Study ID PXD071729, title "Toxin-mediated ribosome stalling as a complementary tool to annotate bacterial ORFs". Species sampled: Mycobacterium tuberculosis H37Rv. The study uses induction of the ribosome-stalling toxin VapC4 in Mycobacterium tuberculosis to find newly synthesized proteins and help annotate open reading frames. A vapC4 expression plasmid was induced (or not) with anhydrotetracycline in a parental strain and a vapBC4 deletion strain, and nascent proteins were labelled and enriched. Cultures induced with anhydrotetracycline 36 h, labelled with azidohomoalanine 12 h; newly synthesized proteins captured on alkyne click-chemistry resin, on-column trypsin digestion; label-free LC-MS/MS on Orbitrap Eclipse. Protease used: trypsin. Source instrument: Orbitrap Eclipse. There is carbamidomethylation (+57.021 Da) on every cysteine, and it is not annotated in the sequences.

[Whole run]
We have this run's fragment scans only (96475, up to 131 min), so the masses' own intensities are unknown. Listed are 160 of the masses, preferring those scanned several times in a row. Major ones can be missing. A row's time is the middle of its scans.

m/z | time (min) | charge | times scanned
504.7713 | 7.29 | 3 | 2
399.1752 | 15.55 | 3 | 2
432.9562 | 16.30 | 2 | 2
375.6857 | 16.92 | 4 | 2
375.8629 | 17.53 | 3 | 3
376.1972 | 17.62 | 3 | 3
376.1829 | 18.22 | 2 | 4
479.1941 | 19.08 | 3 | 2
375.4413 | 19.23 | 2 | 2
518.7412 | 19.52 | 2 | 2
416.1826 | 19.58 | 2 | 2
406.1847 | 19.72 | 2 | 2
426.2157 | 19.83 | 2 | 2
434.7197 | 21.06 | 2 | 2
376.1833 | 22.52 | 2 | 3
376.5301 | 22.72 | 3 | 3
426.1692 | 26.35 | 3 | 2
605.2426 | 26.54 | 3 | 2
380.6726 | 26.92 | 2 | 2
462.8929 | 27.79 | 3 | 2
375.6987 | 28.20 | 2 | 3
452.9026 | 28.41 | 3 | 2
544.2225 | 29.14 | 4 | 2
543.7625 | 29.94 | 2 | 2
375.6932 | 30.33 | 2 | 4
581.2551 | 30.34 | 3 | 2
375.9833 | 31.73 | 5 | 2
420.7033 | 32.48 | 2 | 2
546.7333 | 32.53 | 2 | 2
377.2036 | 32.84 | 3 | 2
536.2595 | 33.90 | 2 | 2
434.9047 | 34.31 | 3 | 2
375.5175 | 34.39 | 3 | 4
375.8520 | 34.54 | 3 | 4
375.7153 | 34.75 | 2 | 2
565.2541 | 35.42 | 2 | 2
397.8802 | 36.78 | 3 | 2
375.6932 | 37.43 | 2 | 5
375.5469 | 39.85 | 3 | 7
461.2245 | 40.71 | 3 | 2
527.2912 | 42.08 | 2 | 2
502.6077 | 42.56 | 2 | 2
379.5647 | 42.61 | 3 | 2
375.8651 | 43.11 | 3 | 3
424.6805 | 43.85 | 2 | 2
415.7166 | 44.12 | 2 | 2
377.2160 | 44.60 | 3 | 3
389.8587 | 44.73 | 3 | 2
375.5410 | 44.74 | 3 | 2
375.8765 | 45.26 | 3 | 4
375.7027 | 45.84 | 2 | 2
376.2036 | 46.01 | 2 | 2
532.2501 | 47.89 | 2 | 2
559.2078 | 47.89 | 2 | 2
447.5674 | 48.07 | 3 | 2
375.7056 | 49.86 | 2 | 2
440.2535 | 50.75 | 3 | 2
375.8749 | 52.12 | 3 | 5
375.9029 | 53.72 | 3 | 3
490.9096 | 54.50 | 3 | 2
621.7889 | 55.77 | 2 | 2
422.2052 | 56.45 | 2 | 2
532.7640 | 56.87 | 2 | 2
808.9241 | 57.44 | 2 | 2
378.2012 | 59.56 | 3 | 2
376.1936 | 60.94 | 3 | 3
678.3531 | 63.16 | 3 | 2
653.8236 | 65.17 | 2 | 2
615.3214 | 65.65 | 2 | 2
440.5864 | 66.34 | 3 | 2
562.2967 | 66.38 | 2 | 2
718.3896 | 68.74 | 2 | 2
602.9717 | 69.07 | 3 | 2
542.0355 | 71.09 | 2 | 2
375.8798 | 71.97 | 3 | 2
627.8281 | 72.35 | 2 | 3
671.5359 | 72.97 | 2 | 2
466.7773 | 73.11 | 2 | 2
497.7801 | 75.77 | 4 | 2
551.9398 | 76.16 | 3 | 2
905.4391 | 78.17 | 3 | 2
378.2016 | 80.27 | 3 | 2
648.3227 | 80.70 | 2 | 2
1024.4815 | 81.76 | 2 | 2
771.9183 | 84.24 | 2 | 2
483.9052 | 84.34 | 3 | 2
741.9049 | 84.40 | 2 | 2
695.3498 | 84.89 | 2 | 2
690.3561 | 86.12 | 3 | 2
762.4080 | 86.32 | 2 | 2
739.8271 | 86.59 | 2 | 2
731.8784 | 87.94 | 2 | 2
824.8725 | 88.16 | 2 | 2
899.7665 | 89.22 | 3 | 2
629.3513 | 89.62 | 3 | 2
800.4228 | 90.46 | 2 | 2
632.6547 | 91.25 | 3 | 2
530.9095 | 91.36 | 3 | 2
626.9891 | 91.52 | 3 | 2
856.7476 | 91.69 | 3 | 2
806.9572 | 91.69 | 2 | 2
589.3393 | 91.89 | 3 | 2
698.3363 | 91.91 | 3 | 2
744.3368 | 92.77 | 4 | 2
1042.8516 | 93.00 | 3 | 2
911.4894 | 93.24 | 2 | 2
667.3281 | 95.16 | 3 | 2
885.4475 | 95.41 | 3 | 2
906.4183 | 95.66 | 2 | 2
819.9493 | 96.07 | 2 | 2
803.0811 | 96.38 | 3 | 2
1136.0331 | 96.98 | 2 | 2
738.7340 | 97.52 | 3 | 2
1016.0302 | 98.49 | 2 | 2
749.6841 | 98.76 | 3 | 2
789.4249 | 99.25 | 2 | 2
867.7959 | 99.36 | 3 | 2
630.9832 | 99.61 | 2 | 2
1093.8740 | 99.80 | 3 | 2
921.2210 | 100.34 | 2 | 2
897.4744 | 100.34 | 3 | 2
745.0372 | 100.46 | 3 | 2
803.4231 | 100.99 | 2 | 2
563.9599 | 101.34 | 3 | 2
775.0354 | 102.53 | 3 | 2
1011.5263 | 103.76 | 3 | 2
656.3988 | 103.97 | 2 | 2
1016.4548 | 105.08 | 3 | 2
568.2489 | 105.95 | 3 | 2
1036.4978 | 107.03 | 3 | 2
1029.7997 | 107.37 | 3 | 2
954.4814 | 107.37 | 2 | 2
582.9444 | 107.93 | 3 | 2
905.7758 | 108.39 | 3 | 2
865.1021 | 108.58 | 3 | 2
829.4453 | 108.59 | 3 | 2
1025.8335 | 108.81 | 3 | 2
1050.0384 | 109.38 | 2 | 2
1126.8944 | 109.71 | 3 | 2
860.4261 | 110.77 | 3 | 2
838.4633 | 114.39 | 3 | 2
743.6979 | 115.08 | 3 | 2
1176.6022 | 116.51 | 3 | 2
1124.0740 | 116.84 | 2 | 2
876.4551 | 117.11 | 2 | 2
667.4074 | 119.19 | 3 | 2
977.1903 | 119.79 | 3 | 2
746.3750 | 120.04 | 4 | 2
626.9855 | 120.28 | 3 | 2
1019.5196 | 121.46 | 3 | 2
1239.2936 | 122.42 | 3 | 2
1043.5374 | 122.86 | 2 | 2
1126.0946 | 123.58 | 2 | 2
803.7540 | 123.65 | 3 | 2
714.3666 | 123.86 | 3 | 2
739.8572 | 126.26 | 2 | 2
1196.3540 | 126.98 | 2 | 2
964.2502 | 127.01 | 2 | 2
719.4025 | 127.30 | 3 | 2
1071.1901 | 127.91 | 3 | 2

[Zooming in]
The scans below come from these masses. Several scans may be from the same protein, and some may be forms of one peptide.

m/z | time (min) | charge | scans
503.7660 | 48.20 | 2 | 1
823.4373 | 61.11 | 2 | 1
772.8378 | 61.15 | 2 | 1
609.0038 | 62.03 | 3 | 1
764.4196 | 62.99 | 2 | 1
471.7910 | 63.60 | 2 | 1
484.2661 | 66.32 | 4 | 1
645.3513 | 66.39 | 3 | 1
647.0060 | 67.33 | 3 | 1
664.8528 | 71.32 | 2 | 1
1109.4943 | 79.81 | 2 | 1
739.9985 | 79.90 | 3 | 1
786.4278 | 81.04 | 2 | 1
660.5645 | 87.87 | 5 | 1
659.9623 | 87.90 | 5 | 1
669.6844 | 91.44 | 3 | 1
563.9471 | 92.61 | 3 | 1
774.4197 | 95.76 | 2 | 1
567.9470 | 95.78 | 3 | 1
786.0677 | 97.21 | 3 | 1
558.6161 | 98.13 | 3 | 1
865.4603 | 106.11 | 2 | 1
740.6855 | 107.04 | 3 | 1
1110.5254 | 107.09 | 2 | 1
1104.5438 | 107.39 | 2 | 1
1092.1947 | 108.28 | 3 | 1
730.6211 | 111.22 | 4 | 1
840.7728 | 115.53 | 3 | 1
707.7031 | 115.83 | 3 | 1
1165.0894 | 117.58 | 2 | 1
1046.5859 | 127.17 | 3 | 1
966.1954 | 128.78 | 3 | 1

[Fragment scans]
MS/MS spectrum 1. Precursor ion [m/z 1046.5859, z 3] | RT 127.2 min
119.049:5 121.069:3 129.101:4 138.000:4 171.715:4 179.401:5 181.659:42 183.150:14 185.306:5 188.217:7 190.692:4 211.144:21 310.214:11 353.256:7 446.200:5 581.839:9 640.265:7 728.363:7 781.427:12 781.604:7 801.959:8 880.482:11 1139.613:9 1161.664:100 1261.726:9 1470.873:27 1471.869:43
Best match: LKEAALEELAAQEVTAPLVPLAVSAFLTSR, toss-up, 60%
Assigned peaks: 183.150: int PL-CO; 211.144: int PL; 310.214: int PLV; 781.427: y7; 880.482: y8; 1139.613: b11; 1161.664: y11; 1470.873: y14; 1471.869: y14 iso1

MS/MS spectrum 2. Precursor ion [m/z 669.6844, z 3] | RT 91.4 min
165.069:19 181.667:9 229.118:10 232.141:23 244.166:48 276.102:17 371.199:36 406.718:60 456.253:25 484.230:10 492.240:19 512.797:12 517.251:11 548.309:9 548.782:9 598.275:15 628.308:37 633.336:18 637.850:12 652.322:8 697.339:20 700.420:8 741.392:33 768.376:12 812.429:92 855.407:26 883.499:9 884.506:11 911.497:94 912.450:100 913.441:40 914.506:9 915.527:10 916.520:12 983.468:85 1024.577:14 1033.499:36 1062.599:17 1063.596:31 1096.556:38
Best match: RDGDAILAVIAGSAVNHDGR, near certain, 99%
Assigned peaks: 232.141: y2; 371.199: b7++; 406.718: b8++; 456.253: b9++; 484.230: y4; 492.240: y10++; 512.797: b10++; 548.309: b11++; 548.782: y11++; 598.275: y5; 628.308: b6; 697.339: y6; 741.392: b7; 768.376: y7; 812.429: b8; 855.407: y8; 883.499: a9; 911.497: b9; 983.468: y10; 1024.577: b10; 1096.556: y11

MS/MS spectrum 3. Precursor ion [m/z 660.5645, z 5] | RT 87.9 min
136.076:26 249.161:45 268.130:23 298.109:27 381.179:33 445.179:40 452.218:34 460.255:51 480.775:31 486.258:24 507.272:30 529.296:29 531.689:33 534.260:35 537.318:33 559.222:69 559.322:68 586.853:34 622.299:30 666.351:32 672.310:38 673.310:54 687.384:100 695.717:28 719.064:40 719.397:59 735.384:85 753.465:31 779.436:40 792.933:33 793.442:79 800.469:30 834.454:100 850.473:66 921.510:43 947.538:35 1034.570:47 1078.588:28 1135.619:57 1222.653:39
Best match: LRGQGHTPLLVACDLQRPAAVNQLQVVGER picked at isotope +3, very likely, 90%
Assigned peaks: 460.255: y4; 480.775: b9++; 537.318: b10++; 559.322: y5; 586.853: b11++; 687.384: y6; 719.064: b20+++; 719.397: b20+++ iso1; 800.469: y7

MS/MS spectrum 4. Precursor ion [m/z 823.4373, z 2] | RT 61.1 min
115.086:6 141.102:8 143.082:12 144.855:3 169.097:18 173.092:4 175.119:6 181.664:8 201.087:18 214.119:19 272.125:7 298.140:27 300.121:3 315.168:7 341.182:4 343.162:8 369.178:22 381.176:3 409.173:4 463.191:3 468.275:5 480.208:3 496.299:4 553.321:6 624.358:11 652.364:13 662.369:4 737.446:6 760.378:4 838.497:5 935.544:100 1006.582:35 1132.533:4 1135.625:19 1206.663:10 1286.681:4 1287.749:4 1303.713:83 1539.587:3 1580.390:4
Best match: AAAEPAEAPTLAGHALR, near certain, 99%
Assigned peaks: 115.086: a2; 141.102: int PA-CO; 143.082: b2; 169.097: int PA; 173.092: int AE-CO; 175.119: y1; 201.087: int AE; 214.119: b3; 272.125: int AAE; 298.140: int AEP; 315.168: a4; 343.162: b4; 369.178: int AAEP; 468.275: y9++; 496.299: y4; 553.321: y5; 624.358: y6; 652.364: y13++; 737.446: y7; 838.497: y8; 935.544: y9; 1006.582: y10; 1135.625: y11; 1206.663: y12; 1286.681: y13-NH3; 1303.713: y13

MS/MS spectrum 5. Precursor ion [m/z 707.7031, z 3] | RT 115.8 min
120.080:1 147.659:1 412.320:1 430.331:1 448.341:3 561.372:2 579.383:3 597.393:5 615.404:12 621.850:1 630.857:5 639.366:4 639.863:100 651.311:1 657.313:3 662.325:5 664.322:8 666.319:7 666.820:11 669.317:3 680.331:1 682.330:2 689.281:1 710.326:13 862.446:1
Best match: IGAGELTLEDFLEQM(ox)LAVR, toss-up, 60%
Assigned peaks: 120.080: imm F; 862.446: y7

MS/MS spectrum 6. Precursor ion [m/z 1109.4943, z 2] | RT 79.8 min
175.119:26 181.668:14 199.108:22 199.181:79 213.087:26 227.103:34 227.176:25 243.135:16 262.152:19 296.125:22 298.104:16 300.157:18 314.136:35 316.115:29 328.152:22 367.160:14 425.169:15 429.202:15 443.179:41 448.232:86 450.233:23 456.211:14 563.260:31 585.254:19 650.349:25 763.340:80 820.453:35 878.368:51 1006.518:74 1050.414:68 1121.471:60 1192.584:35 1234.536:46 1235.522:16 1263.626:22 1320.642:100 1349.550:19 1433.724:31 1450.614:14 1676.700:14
Best match: IIEGEPETDLAGDDAEDWSR, near certain, 99%
Assigned peaks: 175.119: y1; 199.108: int EP-CO; 199.181: a2; 227.103: int EP; 227.176: b2; 243.135: int IE; 262.152: y2; 298.104: int EGE-H2O; 300.157: int IEG; 316.115: int EGE; 328.152: int PET; 429.202: int IEGE; 443.179: int PETD; 448.232: y3; 563.260: y4; 763.340: y6; 878.368: y7; 1050.414: y9; 1234.536: y11; 1450.614: y13; 1676.700: y15
Probably mixed in: LSPDTAAEIGAADGEAVTVSTSR/2 at m/z 1109.55, with 450.233: y4; 650.349: y6; 820.453: y8; 1006.518: y10; 1192.584: y12; 1263.626: y13; 1320.642: y14; 1433.724: y15

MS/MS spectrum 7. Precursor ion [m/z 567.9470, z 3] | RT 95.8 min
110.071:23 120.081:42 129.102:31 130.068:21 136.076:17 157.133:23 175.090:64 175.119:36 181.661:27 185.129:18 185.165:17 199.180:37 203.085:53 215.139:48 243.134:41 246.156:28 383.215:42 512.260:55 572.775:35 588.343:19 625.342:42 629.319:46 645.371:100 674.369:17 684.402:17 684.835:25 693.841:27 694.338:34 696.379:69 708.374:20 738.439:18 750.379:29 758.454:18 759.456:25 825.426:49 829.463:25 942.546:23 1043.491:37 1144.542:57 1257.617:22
Best match: MALELTW(diox)EALEHAR, very likely, 90%
Assigned peaks: 110.071: imm H; 157.133: int AL-CO; 175.090: a2; 175.119: y1; 185.129: int AL; 203.085: b2; 215.139: int LT; 243.134: int LE; 246.156: y2; 383.215: y3; 512.260: y4; 572.775: y9++; 625.342: y5; 629.319: y10++; 684.835: y11-H2O++; 693.841: y11++; 694.338: y11++ iso1; 696.379: y6; 750.379: y12++; 825.426: y7; 1043.491: y8; 1144.542: y9; 1257.617: y10

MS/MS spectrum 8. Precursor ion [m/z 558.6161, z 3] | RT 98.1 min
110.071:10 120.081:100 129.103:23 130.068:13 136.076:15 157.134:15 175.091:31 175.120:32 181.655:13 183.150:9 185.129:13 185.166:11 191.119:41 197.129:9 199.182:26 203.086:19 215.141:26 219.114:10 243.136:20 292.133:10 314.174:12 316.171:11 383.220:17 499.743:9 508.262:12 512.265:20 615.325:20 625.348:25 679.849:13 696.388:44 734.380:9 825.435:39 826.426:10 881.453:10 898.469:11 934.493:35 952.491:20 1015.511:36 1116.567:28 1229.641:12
Against scan 7, the neutral mass is about 27.99 Da lighter. The peaks in common include that scan's b2, y1, y3, y4, y5, y6 and y7. Moved by the same mass, divided by the ion's charge: that scan's y8 to 1015.511, y9 to 1116.567, y10 to 1229.641, y10++ to 615.325, y11++ to 679.849.
Best match: MALELTW(kyn)EALEHAR, very likely, 90%
Assigned peaks: 110.071: imm H; 157.134: int AL-CO; 175.091: a2; 175.120: y1; 185.129: int AL; 197.129: int LT-H2O; 203.086: b2; 215.141: int LT; 243.136: int LE; 292.133: int TW(kyn); 314.174: int ALE; 316.171: b3; 383.220: y3; 499.743: y8-NH3++; 508.262: y8++; 512.265: y4; 615.325: y10++; 625.348: y5; 679.849: y11++; 696.388: y6; 825.435: y7; 1015.511: y8; 1116.567: y9; 1229.641: y10

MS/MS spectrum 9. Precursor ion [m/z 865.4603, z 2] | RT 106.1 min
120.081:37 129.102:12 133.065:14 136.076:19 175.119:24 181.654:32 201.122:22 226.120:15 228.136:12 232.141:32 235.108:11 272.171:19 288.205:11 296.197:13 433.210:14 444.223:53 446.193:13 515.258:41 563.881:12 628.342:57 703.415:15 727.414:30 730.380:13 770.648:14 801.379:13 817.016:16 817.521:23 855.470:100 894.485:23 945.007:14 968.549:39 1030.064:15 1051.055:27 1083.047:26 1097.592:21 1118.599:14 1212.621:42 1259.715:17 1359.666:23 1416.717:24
Best match: VTLGFDEIGAVLAPDGR, near certain, 99%
Assigned peaks: 120.081: imm F; 175.119: y1; 201.122: b2; 228.136: int GAV; 232.141: y2; 296.197: b3-H2O; 433.210: int LGFD; 444.223: y4; 515.258: y5; 628.342: y6; 727.414: y7; 855.470: y9; 968.549: y10; 1097.592: y11; 1212.621: y12; 1416.717: y14

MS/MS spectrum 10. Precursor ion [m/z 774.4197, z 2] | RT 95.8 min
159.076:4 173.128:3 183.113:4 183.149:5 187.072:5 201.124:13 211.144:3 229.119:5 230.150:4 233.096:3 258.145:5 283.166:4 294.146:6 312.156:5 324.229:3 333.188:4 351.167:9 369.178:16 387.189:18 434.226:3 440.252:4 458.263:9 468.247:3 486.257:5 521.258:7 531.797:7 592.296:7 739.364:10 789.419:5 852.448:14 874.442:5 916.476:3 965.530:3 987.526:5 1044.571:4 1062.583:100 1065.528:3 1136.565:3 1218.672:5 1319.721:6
Best match: EVTGVPILFASTGEK, near certain, 99%
Assigned peaks: 159.076: int TG; 183.149: int PI-CO; 187.072: int GE; 201.124: a2; 211.144: int PI; 229.119: b2; 258.145: y2-H2O; 312.156: b3-H2O; 324.229: int PIL; 369.178: b4-H2O; 387.189: b4; 434.226: y4; 458.263: a5; 468.247: b5-H2O; 486.257: b5; 521.258: y5; 531.797: y10++; 592.296: y6; 739.364: y7; 852.448: y8; 965.530: y9; 1044.571: y10-H2O; 1062.583: y10; 1218.672: y12; 1319.721: y13

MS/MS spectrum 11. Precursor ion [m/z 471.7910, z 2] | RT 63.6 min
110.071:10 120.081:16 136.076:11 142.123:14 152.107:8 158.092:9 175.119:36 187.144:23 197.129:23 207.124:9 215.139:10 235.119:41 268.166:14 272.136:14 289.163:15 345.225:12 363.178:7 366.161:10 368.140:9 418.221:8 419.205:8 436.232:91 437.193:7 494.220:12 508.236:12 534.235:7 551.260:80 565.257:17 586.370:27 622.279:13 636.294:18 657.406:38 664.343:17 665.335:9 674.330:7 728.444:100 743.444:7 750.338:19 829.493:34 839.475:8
Best match: LTAALQGLR, near certain, 99%
Assigned peaks: 158.092: y1-NH3; 175.119: y1; 187.144: a2; 197.129: b2-H2O; 215.139: b2; 268.166: b3-H2O; 345.225: y3; 586.370: y5; 657.406: y6; 728.444: y7; 829.493: y8
Probably mixed in: GAPHMAANLDFNR/3 at m/z 471.90, with 289.163: y2; 363.178: b4; 436.232: y3; 494.220: b5; 551.260: y4; 565.257: b6; 636.294: b7; 664.343: y5; 750.338: b8

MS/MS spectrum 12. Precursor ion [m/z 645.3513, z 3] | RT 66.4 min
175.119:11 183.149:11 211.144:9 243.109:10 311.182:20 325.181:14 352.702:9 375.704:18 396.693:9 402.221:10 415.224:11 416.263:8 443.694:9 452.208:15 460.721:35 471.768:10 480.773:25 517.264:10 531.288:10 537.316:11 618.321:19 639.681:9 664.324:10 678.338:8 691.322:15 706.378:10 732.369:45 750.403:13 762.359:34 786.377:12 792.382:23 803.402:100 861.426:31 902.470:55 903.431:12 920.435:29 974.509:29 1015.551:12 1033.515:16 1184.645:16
Best match: LRGQGHTPLLVACDLQR, near certain, 99%
Assigned peaks: 175.119: y1; 183.149: int PL-CO; 211.144: int PL; 243.109: int GQG; 325.181: b6++; 375.704: b7++; 415.224: b8-H2O++; 416.263: y3; 471.768: b9-H2O++; 480.773: b9++; 531.288: y4; 537.316: b10++; 639.681: prec-NH3+++; 691.322: y5; 750.403: b7; 762.359: y6; 861.426: y7; 902.470: y16-NH3++; 974.509: y8; 1184.645: y10

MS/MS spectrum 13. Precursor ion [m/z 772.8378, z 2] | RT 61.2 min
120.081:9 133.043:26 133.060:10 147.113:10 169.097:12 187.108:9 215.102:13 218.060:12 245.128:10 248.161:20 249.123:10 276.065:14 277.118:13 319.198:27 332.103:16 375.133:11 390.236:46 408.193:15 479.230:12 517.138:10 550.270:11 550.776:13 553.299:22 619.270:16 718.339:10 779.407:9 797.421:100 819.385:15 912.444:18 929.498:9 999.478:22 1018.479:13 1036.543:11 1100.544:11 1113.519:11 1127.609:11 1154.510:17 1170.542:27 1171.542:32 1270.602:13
Best match: VDCGNSDPFYAATK, near certain, 99%
Assigned peaks: 120.081: imm F; 133.043: imm C(cam); 147.113: y1; 187.108: a2; 215.102: b2; 218.060: int CG; 245.128: int PF; 248.161: y2; 276.065: int DC; 319.198: y3; 332.103: int CGN; 375.133: b3; 390.236: y4; 408.193: int PFY; 479.230: int PFYA; 553.299: y5; 779.407: y7-H2O; 797.421: y7; 912.444: y8; 999.478: y9; 1113.519: y10; 1170.542: y11; 1171.542: y11 iso1

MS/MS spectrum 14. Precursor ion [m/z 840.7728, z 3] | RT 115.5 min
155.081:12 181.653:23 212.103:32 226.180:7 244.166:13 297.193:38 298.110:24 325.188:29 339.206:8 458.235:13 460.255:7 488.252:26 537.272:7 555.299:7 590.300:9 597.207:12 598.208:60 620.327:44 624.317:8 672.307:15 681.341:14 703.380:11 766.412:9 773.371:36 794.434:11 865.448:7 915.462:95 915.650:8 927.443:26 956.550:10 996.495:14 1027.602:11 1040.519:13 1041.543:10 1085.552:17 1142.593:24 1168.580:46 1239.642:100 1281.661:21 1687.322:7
Best match: SPFGVPGMPGLAGLPGGLPDLSQMPK, very likely, 90%
Assigned peaks: 155.081: int PG; 212.103: int PGG; 244.166: y2; 325.188: int GLPG; 339.206: int PGLA; 458.235: y8++; 460.255: a5; 488.252: b5; 537.272: int PGGLPD; 590.300: y5; 620.327: y12++; 624.317: b7-H2O; 672.307: int PDLSQM; 703.380: y6; 773.371: b8; 915.462: y8; 927.443: b10; 1040.519: b11; 1085.552: y10; 1142.593: y11; 1168.580: b13; 1239.642: y12; 1281.661: b14

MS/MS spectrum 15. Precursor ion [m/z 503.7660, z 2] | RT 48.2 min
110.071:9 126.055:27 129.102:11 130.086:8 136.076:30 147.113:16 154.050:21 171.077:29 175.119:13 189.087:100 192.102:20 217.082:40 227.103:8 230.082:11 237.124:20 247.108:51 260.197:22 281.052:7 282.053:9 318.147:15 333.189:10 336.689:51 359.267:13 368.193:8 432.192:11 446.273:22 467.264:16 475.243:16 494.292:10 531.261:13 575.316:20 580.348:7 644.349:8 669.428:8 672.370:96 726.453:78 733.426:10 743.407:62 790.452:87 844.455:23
Best match: SEGGGM(ox)LVLK, near certain, 99%
Assigned peaks: 129.102: y1-H2O; 130.086: y1-NH3; 147.113: y1; 189.087: a2; 217.082: b2; 260.197: y2; 318.147: int GM(ox)L; 359.267: y3; 669.428: y7-CH4SO; 726.453: y8-CH4SO; 733.426: y7; 790.452: y8
Probably mixed in: YTAPEISAR/2 at m/z 504.26, with 175.119: y1; 333.189: y3; 446.273: y4; 575.316: y5; 672.370: y6; 743.407: y7; 844.455: y8

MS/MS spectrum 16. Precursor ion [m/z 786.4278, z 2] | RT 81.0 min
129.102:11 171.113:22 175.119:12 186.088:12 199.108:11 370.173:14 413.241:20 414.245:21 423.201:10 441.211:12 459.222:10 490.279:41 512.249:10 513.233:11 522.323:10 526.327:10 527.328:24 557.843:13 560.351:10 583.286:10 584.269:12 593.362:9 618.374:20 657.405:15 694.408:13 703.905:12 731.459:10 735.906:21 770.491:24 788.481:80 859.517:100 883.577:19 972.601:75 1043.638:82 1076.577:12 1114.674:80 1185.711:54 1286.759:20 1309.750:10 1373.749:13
Best match: TPPTVVM(ox)LAGLQGSGK, toss-up, 60%
Assigned peaks: 129.102: y1-H2O; 171.113: a2; 199.108: b2; 459.222: y5-NH3; 703.905: y15-CH4SO++; 735.906: y15++; 1076.577: y11; 1309.750: y14-CH4SO; 1373.749: y14

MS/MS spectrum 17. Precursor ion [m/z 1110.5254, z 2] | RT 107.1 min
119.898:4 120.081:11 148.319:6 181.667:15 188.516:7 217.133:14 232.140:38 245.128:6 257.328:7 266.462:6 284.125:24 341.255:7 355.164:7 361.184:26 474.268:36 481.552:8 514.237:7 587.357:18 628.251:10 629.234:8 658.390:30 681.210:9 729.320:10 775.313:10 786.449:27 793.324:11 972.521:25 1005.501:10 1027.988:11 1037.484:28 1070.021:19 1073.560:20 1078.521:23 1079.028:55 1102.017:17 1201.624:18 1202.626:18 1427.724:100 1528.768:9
Best match: FPGEM(ox)NTPEQTWQALLEGR, near certain, 99%
Assigned peaks: 120.081: imm F; 217.133: a2; 232.140: y2; 245.128: b2; 284.125: int PGE; 355.164: int PEQ; 361.184: y3; 474.268: y4; 587.357: y5; 658.390: y6; 729.320: b7-CH4SO; 775.313: b7-H2O; 786.449: y7; 793.324: b7; 972.521: y8; 1027.988: y18-H2O++; 1073.560: y9; 1078.521: prec-CH4SO++; 1079.028: prec-CH4SO++ iso1; 1102.017: prec-NH3++; 1201.624: y10; 1202.626: y10 iso1; 1427.724: y12; 1528.768: y13

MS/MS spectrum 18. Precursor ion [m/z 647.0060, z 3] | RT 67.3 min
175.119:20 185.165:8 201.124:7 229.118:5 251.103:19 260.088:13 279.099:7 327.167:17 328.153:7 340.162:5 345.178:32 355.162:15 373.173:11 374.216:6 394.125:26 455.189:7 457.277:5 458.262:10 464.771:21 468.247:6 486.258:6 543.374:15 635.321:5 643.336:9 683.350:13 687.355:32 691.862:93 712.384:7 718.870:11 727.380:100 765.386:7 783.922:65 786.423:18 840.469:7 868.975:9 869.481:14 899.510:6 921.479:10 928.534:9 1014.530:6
Best match: SN(deam)GLIAPNQDAQADVLRR, very likely, 95%
Assigned peaks: 175.119: y1; 260.088: b3; 340.162: int PNQ; 345.178: a4; 355.162: b4-H2O; 373.173: b4; 455.189: int PNQD; 458.262: a5; 464.771: y8++; 468.247: b5-H2O; 486.258: b5; 543.374: y4; 643.336: y11++; 683.350: y12-NH3++; 691.862: y12++; 718.870: y13-NH3++; 727.380: y13++; 783.922: y14++; 840.469: y15++; 868.975: y16++; 869.481: y16++ iso1; 928.534: y8

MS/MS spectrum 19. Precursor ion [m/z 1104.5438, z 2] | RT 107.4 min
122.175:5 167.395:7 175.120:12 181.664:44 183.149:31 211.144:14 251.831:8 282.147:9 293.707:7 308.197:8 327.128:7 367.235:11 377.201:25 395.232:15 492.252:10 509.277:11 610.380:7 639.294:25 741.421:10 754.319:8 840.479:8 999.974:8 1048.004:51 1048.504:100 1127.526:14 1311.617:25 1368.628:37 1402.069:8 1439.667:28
Best match: LPPSINFAGPSPYIDFDAMR, near certain, 99%
Assigned peaks: 175.120: y1; 183.149: a2; 211.144: b2; 282.147: int PPS; 308.197: b3; 367.235: a4; 377.201: y3; 395.232: b4; 509.277: int PPSIN; 639.294: y5; 754.319: y6; 1048.004: y19++; 1048.504: y19++ iso1; 1127.526: y9; 1311.617: y11; 1368.628: y12; 1439.667: y13

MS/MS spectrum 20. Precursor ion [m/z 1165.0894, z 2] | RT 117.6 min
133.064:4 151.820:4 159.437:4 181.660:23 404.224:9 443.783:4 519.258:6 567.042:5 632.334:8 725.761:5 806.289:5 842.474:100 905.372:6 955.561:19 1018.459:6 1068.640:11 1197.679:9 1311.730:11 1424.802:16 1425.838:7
Best match: ASGEDAGAM(ox)VLNELIPLLDTQR, very likely, 90%
Assigned peaks: 404.224: y3; 519.258: y4; 632.334: y5; 806.289: b9; 842.474: y7; 905.372: b10; 955.561: y8; 1018.459: b11; 1068.640: y9; 1197.679: y10; 1311.730: y11; 1424.802: y12

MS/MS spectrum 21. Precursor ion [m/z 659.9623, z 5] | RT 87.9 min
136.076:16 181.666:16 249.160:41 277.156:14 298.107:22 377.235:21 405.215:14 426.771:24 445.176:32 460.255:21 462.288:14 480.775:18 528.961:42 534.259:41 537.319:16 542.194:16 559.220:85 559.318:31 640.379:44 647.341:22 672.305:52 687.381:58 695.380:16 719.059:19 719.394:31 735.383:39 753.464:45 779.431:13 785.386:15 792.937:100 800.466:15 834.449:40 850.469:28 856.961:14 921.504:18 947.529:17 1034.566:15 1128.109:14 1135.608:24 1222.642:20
Best match: LRGQGHTPLLVACDLQRPAAVNQLQVVGER, very likely, 90%
Assigned peaks: 460.255: y4; 480.775: b9++; 537.319: b10++; 559.318: y5; 687.381: y6; 695.380: b19+++; 719.059: b20+++; 719.394: b20+++ iso1; 779.431: y21+++; 800.466: y7

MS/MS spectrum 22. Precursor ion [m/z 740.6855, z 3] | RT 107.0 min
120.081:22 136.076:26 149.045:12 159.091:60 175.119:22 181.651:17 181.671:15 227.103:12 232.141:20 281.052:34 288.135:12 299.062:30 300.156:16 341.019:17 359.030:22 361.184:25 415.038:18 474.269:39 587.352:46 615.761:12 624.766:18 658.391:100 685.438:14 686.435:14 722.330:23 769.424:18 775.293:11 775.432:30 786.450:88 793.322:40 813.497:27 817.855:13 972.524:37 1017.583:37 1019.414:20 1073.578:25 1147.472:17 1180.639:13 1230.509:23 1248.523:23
The same neutral mass as scan 17, at another charge and at about the same time. Shared peaks include that scan's y2, y3, y4, y5, y6, y7, y8 and y9.
Best match: FPGEM(ox)NTPEQTWQALLEGR, near certain, 98%
Assigned peaks: 120.081: imm F; 159.091: imm W; 175.119: y1; 227.103: int PE; 232.141: y2; 288.135: int TW; 300.156: int LEG; 361.184: y3; 474.269: y4; 587.352: y5; 658.391: y6; 769.424: y7-NH3; 786.450: y7; 793.322: b7; 972.524: y8; 1019.414: b9; 1073.578: y9; 1147.472: b10; 1230.509: b11-H2O; 1248.523: b11

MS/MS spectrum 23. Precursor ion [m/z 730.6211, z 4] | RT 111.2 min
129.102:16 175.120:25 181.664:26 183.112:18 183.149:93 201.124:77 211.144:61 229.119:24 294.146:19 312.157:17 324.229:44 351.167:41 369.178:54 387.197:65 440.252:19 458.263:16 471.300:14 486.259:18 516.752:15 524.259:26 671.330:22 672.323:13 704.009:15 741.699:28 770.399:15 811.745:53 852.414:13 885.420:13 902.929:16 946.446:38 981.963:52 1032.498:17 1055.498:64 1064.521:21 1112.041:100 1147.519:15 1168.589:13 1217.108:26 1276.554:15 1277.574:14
Best match: EVTGVPILFASTGEKLEDFDVFHPDR picked at isotope +1, near certain, 99%
Assigned peaks: 175.120: y1; 183.149: int PI-CO; 201.124: a2; 211.144: int PI; 229.119: b2; 312.157: b3-H2O; 324.229: int PIL; 369.178: b4-H2O; 387.197: y3; 458.263: a5; 471.300: int PILF; 486.259: b5; 516.752: y8++; 524.259: y4; 671.330: y5; 704.009: y18+++; 741.699: y19+++; 770.399: y6; 811.745: y21+++; 852.414: y14++; 885.420: y7; 902.929: y15++; 946.446: y16++; 981.963: y17++; 1032.498: y8; 1055.498: y18++; 1112.041: y19++; 1147.519: y9; 1168.589: y20++; 1217.108: y21++; 1276.554: y10

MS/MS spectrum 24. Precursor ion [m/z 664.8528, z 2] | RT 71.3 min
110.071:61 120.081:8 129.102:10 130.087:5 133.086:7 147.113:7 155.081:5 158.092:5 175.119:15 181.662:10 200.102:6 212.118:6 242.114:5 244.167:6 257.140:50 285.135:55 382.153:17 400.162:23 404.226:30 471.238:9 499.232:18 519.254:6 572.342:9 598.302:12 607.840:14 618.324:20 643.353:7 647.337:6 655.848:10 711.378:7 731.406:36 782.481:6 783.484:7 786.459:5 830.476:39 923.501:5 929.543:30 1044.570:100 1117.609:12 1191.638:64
Best match: HFDVVIVDTAGR, near certain, 99%
Assigned peaks: 110.071: imm H; 120.081: imm F; 158.092: y1-NH3; 175.119: y1; 257.140: a2; 285.135: b2; 382.153: b3-H2O; 400.162: b3; 404.226: y4; 471.238: a4; 499.232: b4; 519.254: y5; 598.302: b5; 618.324: y6; 655.848: prec-H2O++; 711.378: b6; 731.406: y7; 830.476: y8; 929.543: y9; 1044.570: y10; 1191.638: y11

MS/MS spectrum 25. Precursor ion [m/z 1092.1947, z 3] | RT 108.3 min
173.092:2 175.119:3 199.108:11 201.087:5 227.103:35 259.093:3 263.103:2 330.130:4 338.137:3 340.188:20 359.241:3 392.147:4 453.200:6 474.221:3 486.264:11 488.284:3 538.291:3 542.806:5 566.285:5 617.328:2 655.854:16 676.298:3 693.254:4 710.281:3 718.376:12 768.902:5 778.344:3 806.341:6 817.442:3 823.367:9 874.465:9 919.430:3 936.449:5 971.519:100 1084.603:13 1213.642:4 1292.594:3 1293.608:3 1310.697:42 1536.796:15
Best match: FDEFGNIITDSAVAEEPEPELPGVTEEALR, near certain, 99%
Assigned peaks: 173.092: int AE-CO; 175.119: y1; 199.108: int EP-CO; 201.087: int AE; 227.103: int EP; 259.093: int EE; 263.103: b2; 330.130: int AEE; 340.188: int PEL; 359.241: y3; 392.147: b3; 453.200: int EPEP; 486.264: y9++; 488.284: y4; 542.806: y10++; 566.285: int PEPEL; 617.328: y5; 655.854: y12++; 693.254: b6-NH3; 710.281: b6; 718.376: y6; 768.902: y14++; 806.341: b7-NH3; 817.442: y7; 823.367: b7; 874.465: y8; 919.430: b8-NH3; 936.449: b8; 971.519: y9; 1084.603: y10; 1213.642: y11; 1292.594: b12-H2O; 1293.608: b12-H2O iso1; 1310.697: y12; 1536.796: y14

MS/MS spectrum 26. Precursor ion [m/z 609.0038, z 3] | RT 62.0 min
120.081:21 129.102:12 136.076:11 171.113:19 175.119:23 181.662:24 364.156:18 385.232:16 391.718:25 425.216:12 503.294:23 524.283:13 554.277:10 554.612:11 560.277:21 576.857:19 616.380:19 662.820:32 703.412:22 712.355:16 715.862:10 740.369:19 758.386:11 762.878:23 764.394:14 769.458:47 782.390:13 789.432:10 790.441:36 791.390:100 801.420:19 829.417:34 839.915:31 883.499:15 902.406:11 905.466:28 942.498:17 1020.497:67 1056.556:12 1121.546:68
Best match: ARGAEVSSALNPAQQVVK, toss-up, 60%
Assigned peaks: 129.102: y1-H2O; 385.232: y7++; 425.216: int PAQQ; 524.283: int PAQQV; 740.369: b8-H2O; 758.386: b8; 769.458: y7; 801.420: a9; 829.417: b9; 883.499: y8; 942.498: b10; 1056.556: b11

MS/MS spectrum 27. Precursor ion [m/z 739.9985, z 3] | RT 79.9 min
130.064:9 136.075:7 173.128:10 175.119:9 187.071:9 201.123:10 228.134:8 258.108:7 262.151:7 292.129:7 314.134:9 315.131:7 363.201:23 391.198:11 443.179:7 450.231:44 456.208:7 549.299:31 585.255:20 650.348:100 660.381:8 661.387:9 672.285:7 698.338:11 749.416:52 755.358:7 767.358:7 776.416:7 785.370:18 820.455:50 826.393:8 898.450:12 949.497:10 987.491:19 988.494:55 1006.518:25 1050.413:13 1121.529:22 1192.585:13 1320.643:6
Same neutral mass as scan 6, at another charge and at about the same time. Shared peaks include that scan's y1, y2 and y9.
Best match: IIEGEPETDLAGDDAEDWSR, toss-up, 60%
Assigned peaks: 175.119: y1; 262.151: y2; 1050.413: y9
Probably mixed in: LSPDTAAEIGAADGEAVTVSTSR/3 at m/z 740.03, with 201.123: b2; 363.201: y3; 450.231: y4; 549.299: y5; 650.348: y6; 749.416: y7; 785.370: b8; 820.455: y8; 898.450: b9; 949.497: y9; 1006.518: y10; 1192.585: y12; 1320.643: y14

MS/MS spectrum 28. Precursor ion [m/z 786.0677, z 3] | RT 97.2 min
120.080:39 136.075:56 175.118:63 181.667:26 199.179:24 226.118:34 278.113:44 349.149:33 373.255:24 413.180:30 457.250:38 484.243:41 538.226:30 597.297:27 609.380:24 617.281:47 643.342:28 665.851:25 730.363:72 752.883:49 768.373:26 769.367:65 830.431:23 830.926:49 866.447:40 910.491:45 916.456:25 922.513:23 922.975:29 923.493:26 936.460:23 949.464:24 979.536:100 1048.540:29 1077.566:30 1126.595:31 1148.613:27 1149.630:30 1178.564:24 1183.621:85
Best match: YGGYALAGVSSFGFGGANAHVVVR, near certain, 99%
Assigned peaks: 120.080: imm F; 136.075: imm Y; 175.118: y1; 278.113: b3; 349.149: int GGYA; 373.255: y3; 609.380: y5; 665.851: y13++; 752.883: y15++; 830.926: y17++; 866.447: y18++; 922.513: y9; 922.975: y19++; 979.536: y10; 1126.595: y11; 1183.621: y12
Probably mixed in: LLTDLHNAGAAVDFSVLCPQGR/3 at m/z 785.40, with 457.250: y4; 617.281: y5; 730.363: y6; 916.456: y8; 1077.566: b11

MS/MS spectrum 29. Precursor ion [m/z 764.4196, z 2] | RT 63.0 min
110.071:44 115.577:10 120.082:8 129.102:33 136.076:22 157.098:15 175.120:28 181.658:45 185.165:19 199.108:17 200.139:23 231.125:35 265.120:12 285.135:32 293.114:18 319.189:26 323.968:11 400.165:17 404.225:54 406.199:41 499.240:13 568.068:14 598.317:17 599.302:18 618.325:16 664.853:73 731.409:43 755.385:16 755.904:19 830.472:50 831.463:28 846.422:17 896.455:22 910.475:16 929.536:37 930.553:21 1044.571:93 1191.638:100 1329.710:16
Against scan 24, this peptide measures about 199.13 Da heavier. Recurring here: scan 24's y1, y4, y6, y7, y8, y9, y10 and y11. Moved by the same mass: that scan's b3 to 599.302 (b5 here).
Best match: AKHFDVVIVDTAGR, near certain, 99%
Assigned peaks: 110.071: imm H; 120.082: imm F; 175.120: y1; 200.139: b2; 285.135: int HF; 319.189: b3-H2O; 400.165: int HFD; 404.225: y4; 599.302: b5; 618.325: y6; 664.853: y12++; 731.409: y7; 755.904: prec-NH3++; 830.472: y8; 929.536: y9; 1044.571: y10; 1191.638: y11

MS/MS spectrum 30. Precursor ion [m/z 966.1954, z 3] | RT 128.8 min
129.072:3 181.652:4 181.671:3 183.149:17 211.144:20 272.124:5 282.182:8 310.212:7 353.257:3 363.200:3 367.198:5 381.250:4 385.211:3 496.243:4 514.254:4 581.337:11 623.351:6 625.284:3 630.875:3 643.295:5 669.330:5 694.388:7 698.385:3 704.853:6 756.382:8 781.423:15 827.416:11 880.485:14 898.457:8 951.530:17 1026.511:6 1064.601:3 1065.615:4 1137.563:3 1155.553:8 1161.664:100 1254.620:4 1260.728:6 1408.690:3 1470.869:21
Best match: EAALEELAAQEVTAPLVPLAVSAFLTSR, near certain, 99%
Assigned peaks: 183.149: int PL-CO; 211.144: int PL; 272.124: b3; 282.182: int APL; 310.212: int PLV; 363.200: y3; 367.198: b4-H2O; 381.250: int APLV; 385.211: b4; 496.243: b5-H2O; 514.254: b5; 581.337: y11++; 623.351: y5; 625.284: b6-H2O; 630.875: y12++; 643.295: b6; 694.388: y6; 756.382: b7; 781.423: y7; 827.416: b8; 880.485: y8; 898.457: b9; 951.530: y9; 1026.511: b10; 1064.601: y10; 1155.553: b11; 1161.664: y11; 1254.620: b12; 1260.728: y12; 1408.690: b14-H2O; 1470.869: y14

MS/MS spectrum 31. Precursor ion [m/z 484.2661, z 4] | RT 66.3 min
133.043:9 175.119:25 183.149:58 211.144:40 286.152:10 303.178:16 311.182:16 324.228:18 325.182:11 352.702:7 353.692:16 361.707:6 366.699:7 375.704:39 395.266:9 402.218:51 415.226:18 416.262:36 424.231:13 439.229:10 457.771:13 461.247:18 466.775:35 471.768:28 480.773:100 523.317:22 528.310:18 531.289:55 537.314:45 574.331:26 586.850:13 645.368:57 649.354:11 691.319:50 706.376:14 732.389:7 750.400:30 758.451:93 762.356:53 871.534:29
The same neutral mass as scan 12, at another charge and at about the same time. Recurring here: scan 12's b7++, b9++, b10++, y1, y3, y4, y5 and y6.
Best match: LRGQGHTPLLVACDLQR, near certain, 99%
Assigned peaks: 133.043: imm C(cam); 175.119: y1; 183.149: int PL-CO; 211.144: int PL; 286.152: y2-NH3; 303.178: y2; 324.228: int PLL; 325.182: b6++; 366.699: b7-H2O++; 375.704: b7++; 415.226: b8-H2O++; 416.262: y3; 424.231: b8++; 471.768: b9-H2O++; 480.773: b9++; 528.310: b10-H2O++; 531.289: y4; 537.314: b10++; 586.850: b11++; 649.354: b6; 691.319: y5; 732.389: b7-H2O; 750.400: b7; 762.356: y6

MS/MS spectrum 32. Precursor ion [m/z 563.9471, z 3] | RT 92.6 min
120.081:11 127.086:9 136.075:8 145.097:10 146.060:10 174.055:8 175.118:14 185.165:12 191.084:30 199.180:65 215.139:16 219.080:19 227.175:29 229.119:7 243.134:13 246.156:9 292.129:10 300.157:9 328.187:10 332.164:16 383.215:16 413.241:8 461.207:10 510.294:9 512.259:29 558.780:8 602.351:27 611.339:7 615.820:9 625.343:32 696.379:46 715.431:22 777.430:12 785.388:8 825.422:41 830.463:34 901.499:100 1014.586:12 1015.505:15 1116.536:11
Against scan 8, the neutral mass is about 15.99 Da heavier. Recurring here: that scan's y1, y3, y4, y5, y6, y7 and y8. Shifted by that mass: scan 8's b2 to 219.080, b3 to 332.164.
Best match: M(ox)ALELTW(kyn)EALEHAR, very likely, 90%
Assigned peaks: 175.118: y1; 191.084: a2; 219.080: b2; 246.156: y2; 332.164: b3; 383.215: y3; 461.207: b4; 510.294: b5-CH4SO; 512.259: y4; 558.780: y9++; 611.339: b6-CH4SO; 625.343: y5; 696.379: y6; 825.422: y7; 1015.505: y8; 1116.536: y9

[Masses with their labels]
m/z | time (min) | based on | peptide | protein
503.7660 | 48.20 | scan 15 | SEGGGM(ox)LVLK | pks13
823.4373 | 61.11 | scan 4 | AAAEPAEAPTLAGHALR | pks13
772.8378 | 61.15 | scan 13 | VDCGNSDPFYAATK | Acyl-CoA:diacylglycerol acyltransferase (I6Y8R4)
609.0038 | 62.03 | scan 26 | ARGAEVSSALNPAQQVVK (uncertain) | ffh, if the peptide is right
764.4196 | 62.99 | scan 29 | AKHFDVVIVDTAGR | ffh
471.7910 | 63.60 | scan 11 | LTAALQGLR | ffh
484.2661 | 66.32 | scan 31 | LRGQGHTPLLVACDLQR | ffh
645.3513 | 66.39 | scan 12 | LRGQGHTPLLVACDLQR | ffh
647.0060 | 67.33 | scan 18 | SN(deam)GLIAPNQDAQADVLRR | pks13
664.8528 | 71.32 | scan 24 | HFDVVIVDTAGR | ffh
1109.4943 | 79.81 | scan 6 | IIEGEPETDLAGDDAEDWSR | pks13
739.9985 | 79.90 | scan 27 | IIEGEPETDLAGDDAEDWSR (uncertain) | pks13, if the peptide is right
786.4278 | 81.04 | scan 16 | TPPTVVM(ox)LAGLQGSGK (uncertain) | ffh, if the peptide is right
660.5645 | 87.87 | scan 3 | LRGQGHTPLLVACDLQRPAAVNQLQVVGER picked at isotope +3 | ffh
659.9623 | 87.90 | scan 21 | LRGQGHTPLLVACDLQRPAAVNQLQVVGER | ffh
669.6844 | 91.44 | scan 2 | RDGDAILAVIAGSAVNHDGR | pks13
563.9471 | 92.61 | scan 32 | M(ox)ALELTW(kyn)EALEHAR | pks13
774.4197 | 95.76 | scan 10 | EVTGVPILFASTGEK | ffh
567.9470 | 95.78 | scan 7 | MALELTW(diox)EALEHAR | pks13
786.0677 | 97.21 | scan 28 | YGGYALAGVSSFGFGGANAHVVVR | pks13
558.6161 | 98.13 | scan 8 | MALELTW(kyn)EALEHAR | pks13
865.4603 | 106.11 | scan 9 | VTLGFDEIGAVLAPDGR | pks13
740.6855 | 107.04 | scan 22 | FPGEM(ox)NTPEQTWQALLEGR | pks13
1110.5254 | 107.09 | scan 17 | FPGEM(ox)NTPEQTWQALLEGR | pks13
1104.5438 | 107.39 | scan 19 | LPPSINFAGPSPYIDFDAMR | pks13
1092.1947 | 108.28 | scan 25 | FDEFGNIITDSAVAEEPEPELPGVTEEALR | pks13
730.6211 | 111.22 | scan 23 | EVTGVPILFASTGEKLEDFDVFHPDR picked at isotope +1 | ffh
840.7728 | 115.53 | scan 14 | SPFGVPGMPGLAGLPGGLPDLSQMPK | ffh
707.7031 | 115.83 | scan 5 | IGAGELTLEDFLEQM(ox)LAVR (uncertain) | ffh, if the peptide is right
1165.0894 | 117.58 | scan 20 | ASGEDAGAM(ox)VLNELIPLLDTQR | Acyl-CoA:diacylglycerol acyltransferase (I6Y8R4)
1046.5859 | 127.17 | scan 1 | LKEAALEELAAQEVTAPLVPLAVSAFLTSR (uncertain) | pks13, if the peptide is right
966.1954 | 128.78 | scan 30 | EAALEELAAQEVTAPLVPLAVSAFLTSR | pks13

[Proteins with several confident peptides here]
- Scans 2, 4, 6, 7, 8, 9, 15, 17, 18, 19, 22, 25, 28, 30 and 32: 12 peptides of Polyketide synthase Pks13 (pks13, I6X8D2). These scans cover residues 91-110, 128-146, 207-220, 322-338, 352-361, 368-405, 485-504, 517-540, 560-606 and 609-636 of its 1733 residues. Scans 1 and 27 may belong here too.
- Scans 3, 10, 11, 12, 14, 21, 23, 24, 29 and 31: 8 peptides of Signal recognition particle protein (ffh, P9WGD7). These scans cover residues 9-17, 124-153, 187-200, 270-295 and 477-502 of its 525 residues. Scans 5, 16 and 26 may belong here too.
- Scans 13 and 20: 2 peptides of Acyl-CoA:diacylglycerol acyltransferase (Rv0774c, I6Y8R4). These scans cover residues 152-173 and 249-262 of its 303 residues.